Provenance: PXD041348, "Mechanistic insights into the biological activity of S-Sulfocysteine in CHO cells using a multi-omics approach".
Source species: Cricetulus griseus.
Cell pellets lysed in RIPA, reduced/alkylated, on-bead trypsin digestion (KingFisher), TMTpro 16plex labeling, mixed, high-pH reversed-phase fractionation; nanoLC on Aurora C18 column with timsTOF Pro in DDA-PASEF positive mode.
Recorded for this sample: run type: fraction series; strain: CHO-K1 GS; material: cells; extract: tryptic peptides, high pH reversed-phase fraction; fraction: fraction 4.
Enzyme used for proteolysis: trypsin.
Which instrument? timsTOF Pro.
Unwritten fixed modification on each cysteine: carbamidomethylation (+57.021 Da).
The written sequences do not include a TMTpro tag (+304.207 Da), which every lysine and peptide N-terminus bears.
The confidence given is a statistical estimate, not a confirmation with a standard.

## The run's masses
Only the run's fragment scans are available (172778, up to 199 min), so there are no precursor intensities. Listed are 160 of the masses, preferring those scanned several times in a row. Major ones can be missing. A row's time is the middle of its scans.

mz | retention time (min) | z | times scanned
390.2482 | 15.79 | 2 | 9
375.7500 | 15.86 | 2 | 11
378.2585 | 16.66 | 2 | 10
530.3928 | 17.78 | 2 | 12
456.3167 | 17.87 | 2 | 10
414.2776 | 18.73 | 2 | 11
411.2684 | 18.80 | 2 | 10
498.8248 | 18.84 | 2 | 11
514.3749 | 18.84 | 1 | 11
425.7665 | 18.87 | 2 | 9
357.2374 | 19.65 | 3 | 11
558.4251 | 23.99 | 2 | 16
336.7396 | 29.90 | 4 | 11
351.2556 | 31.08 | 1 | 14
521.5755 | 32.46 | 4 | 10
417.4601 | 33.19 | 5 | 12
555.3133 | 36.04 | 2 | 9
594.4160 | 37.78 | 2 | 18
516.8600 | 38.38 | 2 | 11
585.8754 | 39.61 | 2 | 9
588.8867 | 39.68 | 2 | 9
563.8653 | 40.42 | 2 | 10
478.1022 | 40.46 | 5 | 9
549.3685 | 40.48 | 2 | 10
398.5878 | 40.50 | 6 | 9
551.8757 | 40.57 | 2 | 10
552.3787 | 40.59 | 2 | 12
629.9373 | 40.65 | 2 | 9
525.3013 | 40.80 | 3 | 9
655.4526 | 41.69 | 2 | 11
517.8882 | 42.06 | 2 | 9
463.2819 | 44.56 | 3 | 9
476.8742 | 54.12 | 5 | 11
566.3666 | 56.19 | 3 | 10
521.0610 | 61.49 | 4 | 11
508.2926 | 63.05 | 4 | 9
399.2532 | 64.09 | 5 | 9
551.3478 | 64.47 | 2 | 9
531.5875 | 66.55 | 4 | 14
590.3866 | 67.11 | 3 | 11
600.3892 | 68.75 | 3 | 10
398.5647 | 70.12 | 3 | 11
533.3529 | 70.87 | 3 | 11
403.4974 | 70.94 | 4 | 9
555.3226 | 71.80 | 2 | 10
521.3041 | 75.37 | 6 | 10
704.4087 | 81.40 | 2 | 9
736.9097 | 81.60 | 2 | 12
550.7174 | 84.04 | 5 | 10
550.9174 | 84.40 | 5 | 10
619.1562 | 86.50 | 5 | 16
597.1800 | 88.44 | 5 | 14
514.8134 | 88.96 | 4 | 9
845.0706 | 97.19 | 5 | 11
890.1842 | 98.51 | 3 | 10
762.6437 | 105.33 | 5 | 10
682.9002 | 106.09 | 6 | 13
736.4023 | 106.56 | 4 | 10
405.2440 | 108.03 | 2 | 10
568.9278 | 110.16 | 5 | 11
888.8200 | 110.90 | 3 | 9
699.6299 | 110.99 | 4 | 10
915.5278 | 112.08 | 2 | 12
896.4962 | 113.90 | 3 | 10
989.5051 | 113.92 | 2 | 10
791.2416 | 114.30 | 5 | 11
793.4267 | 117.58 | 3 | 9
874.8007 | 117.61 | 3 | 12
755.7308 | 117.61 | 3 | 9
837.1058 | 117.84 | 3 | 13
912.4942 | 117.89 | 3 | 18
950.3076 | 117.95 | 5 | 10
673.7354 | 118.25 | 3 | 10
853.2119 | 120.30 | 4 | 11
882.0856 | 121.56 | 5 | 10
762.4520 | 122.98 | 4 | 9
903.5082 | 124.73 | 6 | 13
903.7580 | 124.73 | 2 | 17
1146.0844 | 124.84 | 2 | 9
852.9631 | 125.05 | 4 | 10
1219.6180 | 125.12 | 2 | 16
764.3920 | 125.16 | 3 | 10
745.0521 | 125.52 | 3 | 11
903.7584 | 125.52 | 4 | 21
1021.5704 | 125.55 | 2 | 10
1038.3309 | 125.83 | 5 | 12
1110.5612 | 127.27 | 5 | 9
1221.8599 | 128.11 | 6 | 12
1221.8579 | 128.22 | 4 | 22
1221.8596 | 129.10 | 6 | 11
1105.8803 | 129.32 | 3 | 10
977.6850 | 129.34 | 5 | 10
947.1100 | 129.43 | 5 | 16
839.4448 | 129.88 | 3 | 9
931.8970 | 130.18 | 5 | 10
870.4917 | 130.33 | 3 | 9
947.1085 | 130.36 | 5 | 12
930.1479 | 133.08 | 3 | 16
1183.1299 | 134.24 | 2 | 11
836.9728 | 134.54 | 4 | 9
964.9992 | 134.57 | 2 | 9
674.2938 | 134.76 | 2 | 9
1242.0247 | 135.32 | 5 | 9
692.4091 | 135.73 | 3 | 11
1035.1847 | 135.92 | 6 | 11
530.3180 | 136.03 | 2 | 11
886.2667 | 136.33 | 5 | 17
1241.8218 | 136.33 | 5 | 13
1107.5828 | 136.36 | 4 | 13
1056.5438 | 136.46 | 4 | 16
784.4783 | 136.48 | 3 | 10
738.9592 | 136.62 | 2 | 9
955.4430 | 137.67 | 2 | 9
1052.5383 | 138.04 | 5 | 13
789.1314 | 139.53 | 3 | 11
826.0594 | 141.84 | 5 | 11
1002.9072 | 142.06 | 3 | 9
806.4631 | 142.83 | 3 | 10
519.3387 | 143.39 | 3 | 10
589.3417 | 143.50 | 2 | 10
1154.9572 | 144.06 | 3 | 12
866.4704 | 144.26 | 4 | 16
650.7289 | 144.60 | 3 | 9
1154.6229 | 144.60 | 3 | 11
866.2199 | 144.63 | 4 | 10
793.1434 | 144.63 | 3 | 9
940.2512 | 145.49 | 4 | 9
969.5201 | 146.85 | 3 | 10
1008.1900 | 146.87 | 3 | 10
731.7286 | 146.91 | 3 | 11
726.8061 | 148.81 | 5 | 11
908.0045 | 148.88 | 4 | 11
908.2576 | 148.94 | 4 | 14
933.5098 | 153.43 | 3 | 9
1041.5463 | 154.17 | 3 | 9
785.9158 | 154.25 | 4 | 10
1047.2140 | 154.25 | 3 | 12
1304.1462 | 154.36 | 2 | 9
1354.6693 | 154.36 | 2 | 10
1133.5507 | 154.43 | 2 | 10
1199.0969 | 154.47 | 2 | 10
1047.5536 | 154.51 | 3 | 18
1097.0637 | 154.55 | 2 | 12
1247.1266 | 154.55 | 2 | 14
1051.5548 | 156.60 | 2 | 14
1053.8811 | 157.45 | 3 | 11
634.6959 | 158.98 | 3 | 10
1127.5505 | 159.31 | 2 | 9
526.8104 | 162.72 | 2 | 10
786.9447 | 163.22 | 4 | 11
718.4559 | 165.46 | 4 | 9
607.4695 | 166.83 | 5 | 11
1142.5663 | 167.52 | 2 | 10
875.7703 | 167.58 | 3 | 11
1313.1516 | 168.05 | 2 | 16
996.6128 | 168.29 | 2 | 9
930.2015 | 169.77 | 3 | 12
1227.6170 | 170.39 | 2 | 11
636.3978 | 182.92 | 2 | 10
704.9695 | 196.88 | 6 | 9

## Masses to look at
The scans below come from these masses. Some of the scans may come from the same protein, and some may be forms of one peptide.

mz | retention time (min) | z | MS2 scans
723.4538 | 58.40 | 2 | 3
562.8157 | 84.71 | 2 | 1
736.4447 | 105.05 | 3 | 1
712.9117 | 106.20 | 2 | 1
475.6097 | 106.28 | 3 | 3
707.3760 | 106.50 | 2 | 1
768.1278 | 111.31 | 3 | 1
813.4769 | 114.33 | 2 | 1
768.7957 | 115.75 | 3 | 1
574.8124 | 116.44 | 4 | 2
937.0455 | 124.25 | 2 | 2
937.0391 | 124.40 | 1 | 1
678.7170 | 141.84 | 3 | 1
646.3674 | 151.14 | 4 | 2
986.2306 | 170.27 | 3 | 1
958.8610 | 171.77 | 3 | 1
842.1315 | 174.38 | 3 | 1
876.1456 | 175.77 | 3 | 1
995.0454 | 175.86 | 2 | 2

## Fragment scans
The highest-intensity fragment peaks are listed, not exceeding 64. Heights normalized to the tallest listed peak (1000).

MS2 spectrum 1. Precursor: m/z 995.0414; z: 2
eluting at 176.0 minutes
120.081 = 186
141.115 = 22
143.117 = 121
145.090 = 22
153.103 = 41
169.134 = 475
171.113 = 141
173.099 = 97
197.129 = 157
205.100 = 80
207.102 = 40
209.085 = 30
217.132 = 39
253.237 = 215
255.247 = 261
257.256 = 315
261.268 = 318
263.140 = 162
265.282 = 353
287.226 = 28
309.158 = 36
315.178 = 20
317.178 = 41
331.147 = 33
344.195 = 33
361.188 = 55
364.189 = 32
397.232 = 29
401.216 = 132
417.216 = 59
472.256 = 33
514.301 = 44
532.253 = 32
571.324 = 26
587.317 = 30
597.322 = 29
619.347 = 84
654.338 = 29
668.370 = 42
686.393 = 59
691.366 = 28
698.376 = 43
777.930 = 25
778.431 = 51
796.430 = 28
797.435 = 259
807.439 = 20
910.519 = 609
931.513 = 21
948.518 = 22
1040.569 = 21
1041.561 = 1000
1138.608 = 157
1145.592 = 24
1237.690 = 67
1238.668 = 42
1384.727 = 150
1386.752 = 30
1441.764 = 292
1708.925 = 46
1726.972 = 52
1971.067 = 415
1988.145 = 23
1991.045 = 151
Annotated peaks: y2 at 263.140; y3 at 364.189; y9 at 948.518; b2 at 597.322; b3 at 698.376; b4 at 797.435; b5 at 910.519; b6 at 1041.561; b7 at 1138.608; b8 at 1237.690; b9 at 1384.727; b10 at 1441.764; b13 at 1726.972; y4-H2O at 417.216; y6-H2O at 587.317; b13-H2O at 1708.925; int(GI-CO) at 143.117; int(PV-CO) at 169.134; int(GI) at 171.113; int(PV) at 197.129; int(PVF) at 344.195; int(PVFG) at 401.216; int(PVFGI) at 514.301; F immonium at 120.081
ID: YETVIMPVFGIATPF
Estimated confidence: very high, 99%

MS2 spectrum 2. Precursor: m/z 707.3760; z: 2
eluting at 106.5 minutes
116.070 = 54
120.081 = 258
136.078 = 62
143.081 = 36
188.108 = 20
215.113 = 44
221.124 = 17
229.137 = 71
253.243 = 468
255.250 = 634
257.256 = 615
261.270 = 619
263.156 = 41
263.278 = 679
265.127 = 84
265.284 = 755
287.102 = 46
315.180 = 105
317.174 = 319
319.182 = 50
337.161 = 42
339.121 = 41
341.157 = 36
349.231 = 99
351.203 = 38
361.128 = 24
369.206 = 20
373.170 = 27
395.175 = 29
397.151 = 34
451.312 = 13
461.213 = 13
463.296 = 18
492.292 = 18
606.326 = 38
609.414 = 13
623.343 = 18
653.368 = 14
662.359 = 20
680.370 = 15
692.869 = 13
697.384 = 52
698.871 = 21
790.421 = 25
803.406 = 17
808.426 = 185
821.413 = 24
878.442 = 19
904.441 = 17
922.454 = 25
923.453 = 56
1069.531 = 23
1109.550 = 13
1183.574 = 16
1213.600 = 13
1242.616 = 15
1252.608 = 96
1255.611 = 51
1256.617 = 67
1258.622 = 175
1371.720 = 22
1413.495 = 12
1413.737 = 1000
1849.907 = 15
Annotated peaks: y4 at 492.292; y6 at 680.370; y7 at 808.426; y8 at 923.453; b2 at 606.326; b4 at 821.413; b5 at 922.454; b6 at 1069.531; y2-NH3 at 215.113; y6-H2O at 662.359; y7-H2O at 790.421; b4-H2O at 803.406; b5-H2O at 904.441; a1 at 463.296; prec-NH3 2+ at 698.871; prec at 1413.737; F immonium at 120.081
ID: WDQSTFLGR
Estimated confidence: high, 90%

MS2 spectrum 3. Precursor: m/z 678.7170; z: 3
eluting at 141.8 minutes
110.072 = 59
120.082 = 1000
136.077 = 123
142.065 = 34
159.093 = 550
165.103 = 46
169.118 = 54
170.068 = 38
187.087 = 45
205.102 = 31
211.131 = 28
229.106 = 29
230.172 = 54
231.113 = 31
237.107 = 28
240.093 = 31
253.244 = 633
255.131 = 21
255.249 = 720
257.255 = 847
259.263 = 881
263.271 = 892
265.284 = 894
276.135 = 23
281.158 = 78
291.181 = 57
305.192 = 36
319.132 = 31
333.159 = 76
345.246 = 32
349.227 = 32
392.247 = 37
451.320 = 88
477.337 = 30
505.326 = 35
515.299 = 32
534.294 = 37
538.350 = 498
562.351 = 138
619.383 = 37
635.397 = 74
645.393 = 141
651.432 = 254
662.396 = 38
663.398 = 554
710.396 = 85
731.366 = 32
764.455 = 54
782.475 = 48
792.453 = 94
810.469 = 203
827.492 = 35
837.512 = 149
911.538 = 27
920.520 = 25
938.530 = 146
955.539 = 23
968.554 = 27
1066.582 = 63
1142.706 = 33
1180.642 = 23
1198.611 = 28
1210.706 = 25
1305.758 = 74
Annotated peaks: y1 at 451.320; y2 at 538.350; y3 at 651.432; y4 at 837.512; y5 at 968.554; b1 at 392.247; b2 at 505.326; b3 at 562.351; b4 at 663.398; b5 at 810.469; b6 at 938.530; b7 at 1066.582; b4-H2O at 645.393; b5-H2O at 792.453; b6-H2O at 920.520; a2 at 477.337; a5 at 782.475; F immonium at 120.082; W immonium at 159.093
ID: SLGTFQQMWISK
Estimated confidence: very high, 99%

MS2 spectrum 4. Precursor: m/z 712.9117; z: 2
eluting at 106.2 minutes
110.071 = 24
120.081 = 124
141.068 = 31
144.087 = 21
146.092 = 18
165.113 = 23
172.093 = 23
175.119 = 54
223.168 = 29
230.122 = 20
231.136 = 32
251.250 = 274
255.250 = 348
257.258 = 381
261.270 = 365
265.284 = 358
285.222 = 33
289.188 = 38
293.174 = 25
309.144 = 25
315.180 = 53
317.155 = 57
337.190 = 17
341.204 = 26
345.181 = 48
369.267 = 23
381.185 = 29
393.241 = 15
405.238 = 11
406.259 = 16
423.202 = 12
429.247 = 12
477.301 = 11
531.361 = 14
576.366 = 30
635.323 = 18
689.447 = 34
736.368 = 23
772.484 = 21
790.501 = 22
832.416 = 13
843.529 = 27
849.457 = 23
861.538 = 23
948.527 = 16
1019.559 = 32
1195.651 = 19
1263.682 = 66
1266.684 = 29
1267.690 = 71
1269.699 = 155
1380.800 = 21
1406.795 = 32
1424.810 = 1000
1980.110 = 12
Annotated peaks: y1 at 175.119; y6 at 635.323; y7 at 736.368; y8 at 849.457; y9 at 948.527; y10 at 1019.559; b1 at 406.259; b2 at 477.301; b3 at 576.366; b4 at 689.447; b5 at 790.501; b6 at 861.538; y8-NH3 at 832.416; b5-H2O at 772.484; b6-H2O at 843.529; prec at 1424.810; F immonium at 120.081
ID: TAVLTAFANGR
Estimated confidence: high, 90%

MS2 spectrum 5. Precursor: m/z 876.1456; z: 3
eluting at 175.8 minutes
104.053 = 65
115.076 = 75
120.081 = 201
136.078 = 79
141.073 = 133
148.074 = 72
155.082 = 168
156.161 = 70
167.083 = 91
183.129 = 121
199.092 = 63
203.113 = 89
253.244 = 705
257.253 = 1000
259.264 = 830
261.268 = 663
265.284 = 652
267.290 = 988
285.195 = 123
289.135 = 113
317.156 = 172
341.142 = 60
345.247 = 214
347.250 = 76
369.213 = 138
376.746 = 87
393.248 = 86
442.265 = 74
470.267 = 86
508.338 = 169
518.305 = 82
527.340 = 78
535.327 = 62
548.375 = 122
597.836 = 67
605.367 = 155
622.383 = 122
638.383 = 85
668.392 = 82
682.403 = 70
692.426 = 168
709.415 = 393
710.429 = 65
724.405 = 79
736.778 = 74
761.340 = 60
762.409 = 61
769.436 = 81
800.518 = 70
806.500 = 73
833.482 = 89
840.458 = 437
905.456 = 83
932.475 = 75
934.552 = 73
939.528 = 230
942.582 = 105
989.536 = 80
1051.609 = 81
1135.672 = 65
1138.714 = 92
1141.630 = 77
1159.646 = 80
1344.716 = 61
Annotated peaks: y2 at 508.338; y3 at 622.383; y6 at 989.536; b3 at 638.383; b4 at 709.415; b5 at 840.458; b6 at 939.528; M immonium at 104.053; F immonium at 120.081
ID: YVAAMVLSAAGDALGYFNGK
Estimated confidence: high, 90%

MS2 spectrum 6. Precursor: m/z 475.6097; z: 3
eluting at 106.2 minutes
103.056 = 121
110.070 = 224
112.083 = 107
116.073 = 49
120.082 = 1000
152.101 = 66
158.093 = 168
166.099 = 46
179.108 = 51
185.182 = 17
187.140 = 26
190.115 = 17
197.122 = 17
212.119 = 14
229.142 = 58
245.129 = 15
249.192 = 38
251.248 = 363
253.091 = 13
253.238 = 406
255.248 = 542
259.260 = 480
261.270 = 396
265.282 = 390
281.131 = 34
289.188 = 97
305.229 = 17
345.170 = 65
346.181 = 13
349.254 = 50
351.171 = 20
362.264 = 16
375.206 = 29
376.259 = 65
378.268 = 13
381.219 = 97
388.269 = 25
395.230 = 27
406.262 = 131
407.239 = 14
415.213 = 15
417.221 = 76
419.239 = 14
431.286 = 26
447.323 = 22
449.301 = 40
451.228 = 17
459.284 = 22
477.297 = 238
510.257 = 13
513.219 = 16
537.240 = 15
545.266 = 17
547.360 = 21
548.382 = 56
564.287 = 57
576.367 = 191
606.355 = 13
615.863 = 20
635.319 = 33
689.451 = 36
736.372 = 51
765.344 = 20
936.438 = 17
The same neutral mass as scan 4, in a different charge state and at about the same time. Recurring here: that scan's b1, b2, b3, b4, y6 and y7.
Annotated peaks: y3 at 346.181; y4 at 417.221; y5 at 564.287; y6 at 635.319; y7 at 736.372; b1 at 406.262; b2 at 477.297; b3 at 576.367; b4 at 689.451; y1-NH3 at 158.093; b2-H2O at 459.284; a1 at 378.268; a2 at 449.301; F immonium at 120.082
ID: TAVLTAFANGR
Estimated confidence: very high, 99%

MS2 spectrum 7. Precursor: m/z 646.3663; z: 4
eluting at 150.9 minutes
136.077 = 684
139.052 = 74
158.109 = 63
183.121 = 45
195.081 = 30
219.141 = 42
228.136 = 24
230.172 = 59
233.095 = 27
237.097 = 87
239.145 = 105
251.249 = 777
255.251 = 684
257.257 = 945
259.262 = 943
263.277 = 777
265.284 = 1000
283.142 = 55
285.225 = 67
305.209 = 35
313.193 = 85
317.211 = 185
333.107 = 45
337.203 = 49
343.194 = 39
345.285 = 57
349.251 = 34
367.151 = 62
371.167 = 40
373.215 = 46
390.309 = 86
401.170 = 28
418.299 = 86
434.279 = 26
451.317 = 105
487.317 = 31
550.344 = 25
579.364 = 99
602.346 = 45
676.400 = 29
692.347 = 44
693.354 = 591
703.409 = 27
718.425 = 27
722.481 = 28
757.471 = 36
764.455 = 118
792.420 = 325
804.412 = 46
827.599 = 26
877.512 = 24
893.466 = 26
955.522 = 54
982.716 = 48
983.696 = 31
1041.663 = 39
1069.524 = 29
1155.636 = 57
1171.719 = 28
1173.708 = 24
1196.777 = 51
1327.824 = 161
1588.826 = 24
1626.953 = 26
Annotated peaks: y1 at 451.317; y5 at 1196.777; y6 at 1327.824; y8 2+ at 757.471; b1 at 418.299; b3 at 693.354; b4 at 792.420; b6 at 1069.524; a1 at 390.309; Y immonium at 136.077
ID: ICDVYNSVMDVVKK
Estimated confidence: very high, 99%

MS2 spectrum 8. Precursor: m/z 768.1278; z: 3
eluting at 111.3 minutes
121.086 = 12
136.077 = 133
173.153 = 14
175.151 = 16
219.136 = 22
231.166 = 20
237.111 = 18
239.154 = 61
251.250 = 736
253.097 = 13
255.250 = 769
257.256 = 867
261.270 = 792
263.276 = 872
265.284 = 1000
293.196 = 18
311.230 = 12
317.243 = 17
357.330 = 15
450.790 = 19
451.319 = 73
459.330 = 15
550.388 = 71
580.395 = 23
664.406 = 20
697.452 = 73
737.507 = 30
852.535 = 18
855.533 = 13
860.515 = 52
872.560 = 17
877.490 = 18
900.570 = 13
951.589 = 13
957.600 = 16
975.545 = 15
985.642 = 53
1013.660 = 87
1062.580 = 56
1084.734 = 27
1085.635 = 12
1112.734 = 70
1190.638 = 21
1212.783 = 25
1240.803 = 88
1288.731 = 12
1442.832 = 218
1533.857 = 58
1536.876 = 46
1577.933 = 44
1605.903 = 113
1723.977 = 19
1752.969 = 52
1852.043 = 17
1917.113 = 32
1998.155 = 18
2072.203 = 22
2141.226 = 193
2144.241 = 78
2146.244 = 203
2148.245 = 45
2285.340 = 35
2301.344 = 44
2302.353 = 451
Annotated peaks: y1 at 451.319; y2 at 550.388; y3 at 697.452; y4 at 860.515; y5 at 975.545; y6 at 1062.580; y7 at 1190.638; b1 at 737.507; b2 at 900.570; b2 2+ at 450.790; b3 at 1013.660; b4 at 1112.734; b5 at 1240.803; b6 2+ at 664.406; b7 at 1442.832; b8 at 1605.903; b9 at 1752.969; b10 at 1852.043; a4 at 1084.734; a5 at 1212.783; prec at 2302.353; Y immonium at 136.077
ID: KYIVQSDYFVK
Estimated confidence: very high, 99%

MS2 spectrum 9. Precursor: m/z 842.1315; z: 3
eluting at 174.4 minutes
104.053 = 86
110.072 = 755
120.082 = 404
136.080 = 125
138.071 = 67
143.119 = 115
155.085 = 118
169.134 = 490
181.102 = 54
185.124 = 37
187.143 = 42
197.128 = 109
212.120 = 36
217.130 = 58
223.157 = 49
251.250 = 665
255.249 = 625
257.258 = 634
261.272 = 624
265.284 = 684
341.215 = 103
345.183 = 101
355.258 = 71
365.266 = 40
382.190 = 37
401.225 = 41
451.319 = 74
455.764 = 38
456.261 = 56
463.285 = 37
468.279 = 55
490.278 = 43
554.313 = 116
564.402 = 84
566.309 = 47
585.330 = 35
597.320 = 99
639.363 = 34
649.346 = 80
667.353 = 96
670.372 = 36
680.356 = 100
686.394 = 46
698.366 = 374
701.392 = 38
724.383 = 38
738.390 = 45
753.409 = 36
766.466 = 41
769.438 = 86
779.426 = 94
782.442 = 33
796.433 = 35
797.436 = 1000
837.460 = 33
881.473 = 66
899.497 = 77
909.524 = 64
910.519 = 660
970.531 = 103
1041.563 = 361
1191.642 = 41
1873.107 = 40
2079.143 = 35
Relative to scan 1, this peptide measures about 535.30 Da heavier. Recurring here: scan 1's b2, b3, b4, b5 and b6. Moved by the same mass: scan 1's y3 to 899.497 (y8 here).
Annotated peaks: y6 at 701.392; y8 at 899.497; y9 at 970.531; b1 at 468.279; b2 at 597.320; b3 at 698.366; b4 at 797.436; b5 at 910.519; b6 at 1041.563; b3-H2O at 680.356; b4-H2O at 779.426; a3 at 670.372; a4 at 769.438; int(PV-CO) at 169.134; int(PV) at 197.128; int(PFH) at 382.190; int(PFHIA) at 566.309; int(PFHIAT) at 667.353; M immonium at 104.053; H immonium at 110.072; F immonium at 120.082
ID: YETVIMPVFGIATPFHIATI
Estimated confidence: high, 90%

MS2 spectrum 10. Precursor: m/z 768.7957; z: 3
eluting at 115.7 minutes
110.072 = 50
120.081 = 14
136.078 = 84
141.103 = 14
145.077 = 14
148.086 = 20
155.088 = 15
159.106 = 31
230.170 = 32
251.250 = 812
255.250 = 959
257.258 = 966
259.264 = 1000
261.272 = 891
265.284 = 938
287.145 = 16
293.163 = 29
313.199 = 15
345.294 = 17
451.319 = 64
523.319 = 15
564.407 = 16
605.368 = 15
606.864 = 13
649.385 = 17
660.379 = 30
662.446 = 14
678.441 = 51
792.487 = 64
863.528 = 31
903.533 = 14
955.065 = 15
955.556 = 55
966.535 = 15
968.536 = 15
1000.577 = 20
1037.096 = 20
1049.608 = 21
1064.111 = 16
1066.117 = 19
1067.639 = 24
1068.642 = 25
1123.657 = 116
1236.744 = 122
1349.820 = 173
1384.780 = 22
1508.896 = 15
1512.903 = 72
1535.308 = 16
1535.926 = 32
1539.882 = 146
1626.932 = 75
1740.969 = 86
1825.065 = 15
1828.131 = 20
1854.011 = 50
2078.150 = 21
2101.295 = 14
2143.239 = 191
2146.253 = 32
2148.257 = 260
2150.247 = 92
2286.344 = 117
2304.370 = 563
Annotated peaks: y1 at 451.319; y2 at 564.407; y3 at 678.441; y4 at 792.487; y5 at 955.556; y6 at 1068.642; y10 at 1828.131; b5 at 1123.657; b6 at 1236.744; b7 at 1349.820; b8 at 1512.903; b9 at 1626.932; b10 at 1740.969; prec at 2304.370; Y immonium at 136.078
ID: GDKVDILYNNIK
Estimated confidence: high, 90%

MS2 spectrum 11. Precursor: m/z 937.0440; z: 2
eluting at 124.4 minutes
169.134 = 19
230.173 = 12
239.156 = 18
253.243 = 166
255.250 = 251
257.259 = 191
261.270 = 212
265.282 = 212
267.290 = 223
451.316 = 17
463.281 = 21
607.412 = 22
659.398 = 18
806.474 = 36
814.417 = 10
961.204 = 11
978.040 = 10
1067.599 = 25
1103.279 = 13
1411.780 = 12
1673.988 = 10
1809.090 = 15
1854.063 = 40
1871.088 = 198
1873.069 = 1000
Annotated peaks: y1 at 451.316; y3 at 607.412; y7 at 1067.599; b2 at 463.281; b4 at 659.398; b5 at 806.474; prec at 1873.069
ID: SAPVFPESFGVK
Estimated confidence: high, 90%

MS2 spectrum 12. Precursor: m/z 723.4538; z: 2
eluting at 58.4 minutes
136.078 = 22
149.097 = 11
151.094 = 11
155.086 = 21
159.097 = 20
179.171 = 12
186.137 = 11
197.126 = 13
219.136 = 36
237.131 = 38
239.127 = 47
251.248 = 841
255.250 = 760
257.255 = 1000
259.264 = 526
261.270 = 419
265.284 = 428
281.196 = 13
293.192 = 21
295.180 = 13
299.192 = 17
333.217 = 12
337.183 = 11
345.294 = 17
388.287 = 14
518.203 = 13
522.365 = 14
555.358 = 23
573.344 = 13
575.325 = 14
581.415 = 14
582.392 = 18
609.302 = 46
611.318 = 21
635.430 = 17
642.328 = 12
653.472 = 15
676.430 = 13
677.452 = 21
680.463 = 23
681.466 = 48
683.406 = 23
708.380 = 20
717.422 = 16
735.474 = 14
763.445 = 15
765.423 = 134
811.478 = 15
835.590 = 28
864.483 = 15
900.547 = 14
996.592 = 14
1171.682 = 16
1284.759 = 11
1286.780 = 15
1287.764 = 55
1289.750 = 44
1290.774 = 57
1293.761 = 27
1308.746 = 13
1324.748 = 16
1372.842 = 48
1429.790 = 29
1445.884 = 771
Annotated peaks: no ion series assigned
ID: no confident match

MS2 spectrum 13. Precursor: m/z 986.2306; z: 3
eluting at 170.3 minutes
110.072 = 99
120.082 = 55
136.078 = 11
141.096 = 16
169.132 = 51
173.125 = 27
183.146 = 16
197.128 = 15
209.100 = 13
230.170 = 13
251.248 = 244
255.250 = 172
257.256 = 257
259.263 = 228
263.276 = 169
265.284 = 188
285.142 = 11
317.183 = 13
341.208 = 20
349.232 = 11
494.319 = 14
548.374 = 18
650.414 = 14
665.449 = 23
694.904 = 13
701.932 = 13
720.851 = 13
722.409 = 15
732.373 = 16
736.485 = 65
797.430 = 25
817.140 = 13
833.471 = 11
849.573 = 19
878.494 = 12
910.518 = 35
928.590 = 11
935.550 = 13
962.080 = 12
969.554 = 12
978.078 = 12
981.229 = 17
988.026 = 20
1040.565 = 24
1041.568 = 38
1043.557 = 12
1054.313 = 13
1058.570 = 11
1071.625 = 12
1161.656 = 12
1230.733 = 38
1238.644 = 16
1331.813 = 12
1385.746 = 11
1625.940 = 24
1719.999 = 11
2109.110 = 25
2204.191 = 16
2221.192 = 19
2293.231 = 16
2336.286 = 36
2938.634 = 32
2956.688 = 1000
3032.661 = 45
Compared with scan 9, the neutral mass is about 432.30 Da heavier. Shared peaks include scan 9's b4, b5 and b6. Shifted by that mass: that scan's y8 to 1331.813 (y9 here).
Annotated peaks: y3 at 665.449; y4 at 736.485; y5 at 849.573; y8 at 1230.733; y9 at 1331.813; y10 2+ at 701.932; y13 at 1719.999; b4 at 797.430; b5 at 910.518; b6 at 1041.568; b17 at 2221.192; y17-H2O 2+ at 1071.625; prec at 2956.688; H immonium at 110.072; F immonium at 120.082; Y immonium at 136.078
ID: YETVIMPVFGIATPFHIATIK
Estimated confidence: high, 90%

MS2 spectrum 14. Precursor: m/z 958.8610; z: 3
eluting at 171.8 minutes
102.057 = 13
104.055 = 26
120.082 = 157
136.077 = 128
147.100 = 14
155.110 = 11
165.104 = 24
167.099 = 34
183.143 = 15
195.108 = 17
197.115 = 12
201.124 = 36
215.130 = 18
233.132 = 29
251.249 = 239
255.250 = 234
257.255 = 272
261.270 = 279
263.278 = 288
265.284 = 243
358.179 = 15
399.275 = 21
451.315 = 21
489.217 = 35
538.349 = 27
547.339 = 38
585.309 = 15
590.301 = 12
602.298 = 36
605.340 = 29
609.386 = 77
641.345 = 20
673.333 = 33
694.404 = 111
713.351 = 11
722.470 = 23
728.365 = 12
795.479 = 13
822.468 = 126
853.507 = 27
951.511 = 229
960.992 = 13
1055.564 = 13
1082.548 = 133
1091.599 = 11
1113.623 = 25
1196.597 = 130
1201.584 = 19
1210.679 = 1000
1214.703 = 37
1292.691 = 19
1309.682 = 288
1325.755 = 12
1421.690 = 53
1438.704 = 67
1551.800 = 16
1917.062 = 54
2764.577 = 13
Annotated peaks: y1 at 451.315; y2 at 538.349; y3 at 609.386; y4 at 722.470; y5 at 853.507; y7 at 1113.623; y8 at 1210.679; b2 at 547.339; b3 at 694.404; b4 at 822.468; b5 at 951.511; b6 at 1082.548; b7 at 1196.597; b8 at 1309.682; b9 at 1438.704; b10 at 1551.800; b9-NH3 at 1421.690; int(PPYM) at 489.217; int(PPYMI) at 602.298; int(PPYMIA) at 673.333; M immonium at 104.055; F immonium at 120.082; Y immonium at 136.077
ID: ELFQEMNIELIPPYMIASK
Estimated confidence: very high, 99%

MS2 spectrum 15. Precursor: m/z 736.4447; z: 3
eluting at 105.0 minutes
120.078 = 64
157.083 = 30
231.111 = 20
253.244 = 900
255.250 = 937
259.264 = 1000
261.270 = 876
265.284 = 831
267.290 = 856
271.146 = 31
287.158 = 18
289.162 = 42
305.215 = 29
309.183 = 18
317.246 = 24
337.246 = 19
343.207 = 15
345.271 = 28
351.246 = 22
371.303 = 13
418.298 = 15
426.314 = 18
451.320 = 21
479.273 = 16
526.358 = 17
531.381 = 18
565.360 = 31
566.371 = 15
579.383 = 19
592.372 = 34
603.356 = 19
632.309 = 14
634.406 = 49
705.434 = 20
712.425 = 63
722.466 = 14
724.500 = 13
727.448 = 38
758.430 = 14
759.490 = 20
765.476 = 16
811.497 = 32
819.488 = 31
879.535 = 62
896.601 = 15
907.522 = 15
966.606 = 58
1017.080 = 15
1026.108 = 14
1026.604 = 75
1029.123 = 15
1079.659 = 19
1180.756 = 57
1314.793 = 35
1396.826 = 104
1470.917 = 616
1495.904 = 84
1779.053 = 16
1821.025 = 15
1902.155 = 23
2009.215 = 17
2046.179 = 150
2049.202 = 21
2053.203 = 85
Annotated peaks: y1 at 451.320; y2 at 565.360; y3 at 712.425; y4 at 811.497; b4 at 966.606; b6 at 1180.756; b7 2+ at 634.406; b8 at 1396.826; b9 at 1495.904; F immonium at 120.078; intact tag at 305.215
ID: KAASITSEVFNK
Estimated confidence: high, 90%

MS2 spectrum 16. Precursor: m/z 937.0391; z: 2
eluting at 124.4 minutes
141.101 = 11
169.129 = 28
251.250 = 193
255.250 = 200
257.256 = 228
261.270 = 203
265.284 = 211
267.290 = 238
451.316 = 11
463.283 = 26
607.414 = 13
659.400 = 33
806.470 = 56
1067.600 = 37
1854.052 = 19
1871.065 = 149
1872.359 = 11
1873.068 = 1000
Same precursor as scan 11 and at about the same time. Recurring here: scan 11's b2, b4, b5, y1, y3 and y7.
Annotated peaks: y1 at 451.316; y3 at 607.414; y7 at 1067.600; b2 at 463.283; b4 at 659.400; b5 at 806.470; prec at 1873.068
ID: SAPVFPESFGVK
Estimated confidence: high, 90%

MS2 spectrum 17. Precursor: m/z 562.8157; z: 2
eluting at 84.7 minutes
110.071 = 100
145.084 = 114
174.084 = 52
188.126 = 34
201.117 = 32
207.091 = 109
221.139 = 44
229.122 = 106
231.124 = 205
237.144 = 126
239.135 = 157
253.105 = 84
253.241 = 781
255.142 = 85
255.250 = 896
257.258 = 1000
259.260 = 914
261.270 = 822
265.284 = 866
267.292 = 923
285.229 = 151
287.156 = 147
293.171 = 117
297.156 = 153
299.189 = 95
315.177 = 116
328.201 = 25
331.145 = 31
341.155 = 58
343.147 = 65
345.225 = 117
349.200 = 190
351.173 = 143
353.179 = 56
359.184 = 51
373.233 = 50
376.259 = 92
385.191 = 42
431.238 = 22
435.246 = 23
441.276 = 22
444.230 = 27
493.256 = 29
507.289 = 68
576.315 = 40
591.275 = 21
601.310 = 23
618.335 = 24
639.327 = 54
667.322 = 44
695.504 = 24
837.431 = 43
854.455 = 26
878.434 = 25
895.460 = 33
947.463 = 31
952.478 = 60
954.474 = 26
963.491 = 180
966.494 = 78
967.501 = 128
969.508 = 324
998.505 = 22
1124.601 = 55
Annotated peaks: y3 at 345.225; y5 at 618.335; b1 at 376.259; b2 at 507.289; b3 at 667.322; b5 at 837.431; y3-NH3 at 328.201; y4-NH3 at 441.276; y5-NH3 at 601.310; a3 at 639.327
ID: AMCIGLR
Estimated confidence: high, 90%

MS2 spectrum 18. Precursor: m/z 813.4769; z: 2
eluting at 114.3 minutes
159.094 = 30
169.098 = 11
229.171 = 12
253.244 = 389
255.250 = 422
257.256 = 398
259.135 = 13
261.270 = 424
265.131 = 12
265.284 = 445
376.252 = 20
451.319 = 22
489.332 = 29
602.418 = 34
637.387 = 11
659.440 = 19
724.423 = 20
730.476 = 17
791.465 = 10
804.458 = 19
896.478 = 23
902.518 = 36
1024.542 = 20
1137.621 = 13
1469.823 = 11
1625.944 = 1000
Annotated peaks: y1 at 451.319; y2 at 637.387; y3 at 724.423; y5 at 896.478; y7 at 1024.542; y8 at 1137.621; b1 at 376.252; b2 at 489.332; b3 at 602.418; b4 at 659.440; b5 at 730.476; b7 at 902.518; prec at 1625.944; W immonium at 159.094
ID: ALLGAGDSWK
Estimated confidence: high, 90%

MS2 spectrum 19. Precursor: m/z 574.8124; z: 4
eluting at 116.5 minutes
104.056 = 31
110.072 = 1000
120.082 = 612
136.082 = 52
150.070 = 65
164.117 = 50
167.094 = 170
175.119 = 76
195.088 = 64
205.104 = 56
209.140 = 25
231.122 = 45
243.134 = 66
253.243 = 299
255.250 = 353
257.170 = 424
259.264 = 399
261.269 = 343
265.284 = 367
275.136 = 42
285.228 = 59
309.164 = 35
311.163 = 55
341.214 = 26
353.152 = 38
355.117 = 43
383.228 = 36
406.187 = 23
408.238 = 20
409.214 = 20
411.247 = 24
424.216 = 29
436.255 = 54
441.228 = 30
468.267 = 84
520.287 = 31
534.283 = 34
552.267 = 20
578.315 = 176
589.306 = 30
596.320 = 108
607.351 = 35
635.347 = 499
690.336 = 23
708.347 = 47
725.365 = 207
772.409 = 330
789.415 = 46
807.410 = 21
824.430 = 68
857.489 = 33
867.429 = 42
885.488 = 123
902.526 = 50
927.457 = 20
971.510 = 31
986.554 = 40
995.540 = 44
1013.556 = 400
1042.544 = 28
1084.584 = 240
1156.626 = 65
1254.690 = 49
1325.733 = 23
Annotated peaks: y1 at 175.119; y3 at 411.247; y4 at 468.267; y5 at 596.320; y6 at 725.365; y7 at 824.430; y8 at 971.510; y9 at 1042.544; b1 at 436.255; b3 at 635.347; b4 at 772.409; b5 at 885.488; b6 at 1013.556; b7 at 1084.584; b8 2+ at 578.315; b9 at 1254.690; b10 at 1325.733; y6-NH3 at 708.347; y7-NH3 at 807.410; b6-H2O at 995.540; b7-NH3 2+ at 534.283; a3 at 607.351; int(GH-CO) at 167.094; int(GH) at 195.088; H immonium at 110.072; F immonium at 120.082
ID: MAQHLQAAVAFVEQGHVR
Estimated confidence: very high, 99%

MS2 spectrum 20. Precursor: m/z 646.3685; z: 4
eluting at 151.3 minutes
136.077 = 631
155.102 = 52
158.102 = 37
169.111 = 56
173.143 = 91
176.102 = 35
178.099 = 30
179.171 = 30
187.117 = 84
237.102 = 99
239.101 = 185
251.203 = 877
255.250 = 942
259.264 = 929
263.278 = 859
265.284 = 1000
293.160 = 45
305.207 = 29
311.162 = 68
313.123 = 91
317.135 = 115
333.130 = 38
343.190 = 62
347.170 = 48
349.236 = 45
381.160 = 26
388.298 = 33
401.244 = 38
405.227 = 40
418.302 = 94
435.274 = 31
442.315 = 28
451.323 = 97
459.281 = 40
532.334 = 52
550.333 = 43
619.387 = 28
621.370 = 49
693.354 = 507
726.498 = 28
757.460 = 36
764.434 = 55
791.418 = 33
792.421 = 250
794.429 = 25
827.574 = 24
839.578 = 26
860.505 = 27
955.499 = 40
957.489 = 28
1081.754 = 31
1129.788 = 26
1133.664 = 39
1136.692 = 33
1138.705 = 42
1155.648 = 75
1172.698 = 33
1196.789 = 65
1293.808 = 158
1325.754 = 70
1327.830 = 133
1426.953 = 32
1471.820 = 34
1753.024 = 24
The same precursor as scan 7 and at about the same time. Recurring here: scan 7's b1, b3, b4, y1, y5, y6 and y8 2+.
Annotated peaks: y1 at 451.323; y2 2+ at 442.315; y4 at 1081.754; y5 at 1196.789; y6 at 1327.830; y8 2+ at 757.460; b1 at 418.302; b3 at 693.354; b4 at 792.421; b5 at 955.499; a2 at 550.333; a4 at 764.434; Y immonium at 136.077
ID: ICDVYNSVMDVVKK
Estimated confidence: very high, 99%

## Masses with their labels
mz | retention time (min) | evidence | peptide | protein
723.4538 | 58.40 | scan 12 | not assigned | -
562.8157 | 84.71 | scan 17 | AMCIGLR | ADP-ribosylhydrolase ARH1 (A0A061I5M8)
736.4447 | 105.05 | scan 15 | KAASITSEVFNK | Supt16h
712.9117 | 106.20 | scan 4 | TAVLTAFANGR | Actl6a
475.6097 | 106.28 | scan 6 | TAVLTAFANGR | Actl6a
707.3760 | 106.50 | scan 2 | WDQSTFLGR | Sfxn3
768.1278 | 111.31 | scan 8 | KYIVQSDYFVK | ADP-ribosylhydrolase ARH1 (A0A061I5M8)
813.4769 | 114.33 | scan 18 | ALLGAGDSWK | ADP-ribosylhydrolase ARH1 (A0A061I5M8)
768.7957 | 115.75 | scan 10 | GDKVDILYNNIK | Supt16h
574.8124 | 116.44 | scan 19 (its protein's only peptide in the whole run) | MAQHLQAAVAFVEQGHVR | Imp3 (rests on one peptide)
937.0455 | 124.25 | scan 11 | SAPVFPESFGVK | ADP-ribosylhydrolase ARH1 (A0A061I5M8)
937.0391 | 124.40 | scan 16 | SAPVFPESFGVK | ADP-ribosylhydrolase ARH1 (A0A061I5M8)
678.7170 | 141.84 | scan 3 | SLGTFQQMWISK | Actl6a
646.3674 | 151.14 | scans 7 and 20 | ICDVYNSVMDVVKK | Supt16h
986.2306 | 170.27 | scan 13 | YETVIMPVFGIATPFHIATIK | Supt16h
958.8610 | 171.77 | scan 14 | ELFQEMNIELIPPYMIASK | Actl6a
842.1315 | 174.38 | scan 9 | YETVIMPVFGIATPFHIATI | Supt16h
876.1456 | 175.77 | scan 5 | YVAAMVLSAAGDALGYFNGK | ADP-ribosylhydrolase ARH1 (A0A061I5M8)
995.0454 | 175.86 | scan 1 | YETVIMPVFGIATPF | Supt16h

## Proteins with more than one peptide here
- Scans 1, 7, 9, 10, 13, 15 and 20: 6 peptides of FACT complex subunit (Supt16h, A0A8C2M120). These scans cover residues 185-196, 322-335, 535-555 and 694-705 of its 1047 residues.
- Scans 3, 4, 6 and 14: 3 peptides of Actin-like protein 6A (Actl6a, G3I1D2). These scans cover residues 154-164, 208-226 and 402-413 of its 429 residues.
- Scans 5, 8, 11, 16, 17 and 18: 5 peptides of ADP-ribosylhydrolase ARH1 (H671_4g13178, A0A061I5M8). These scans cover residues 9-28, 140-146, 209-219, 246-257 and 286-295 of its 797 residues.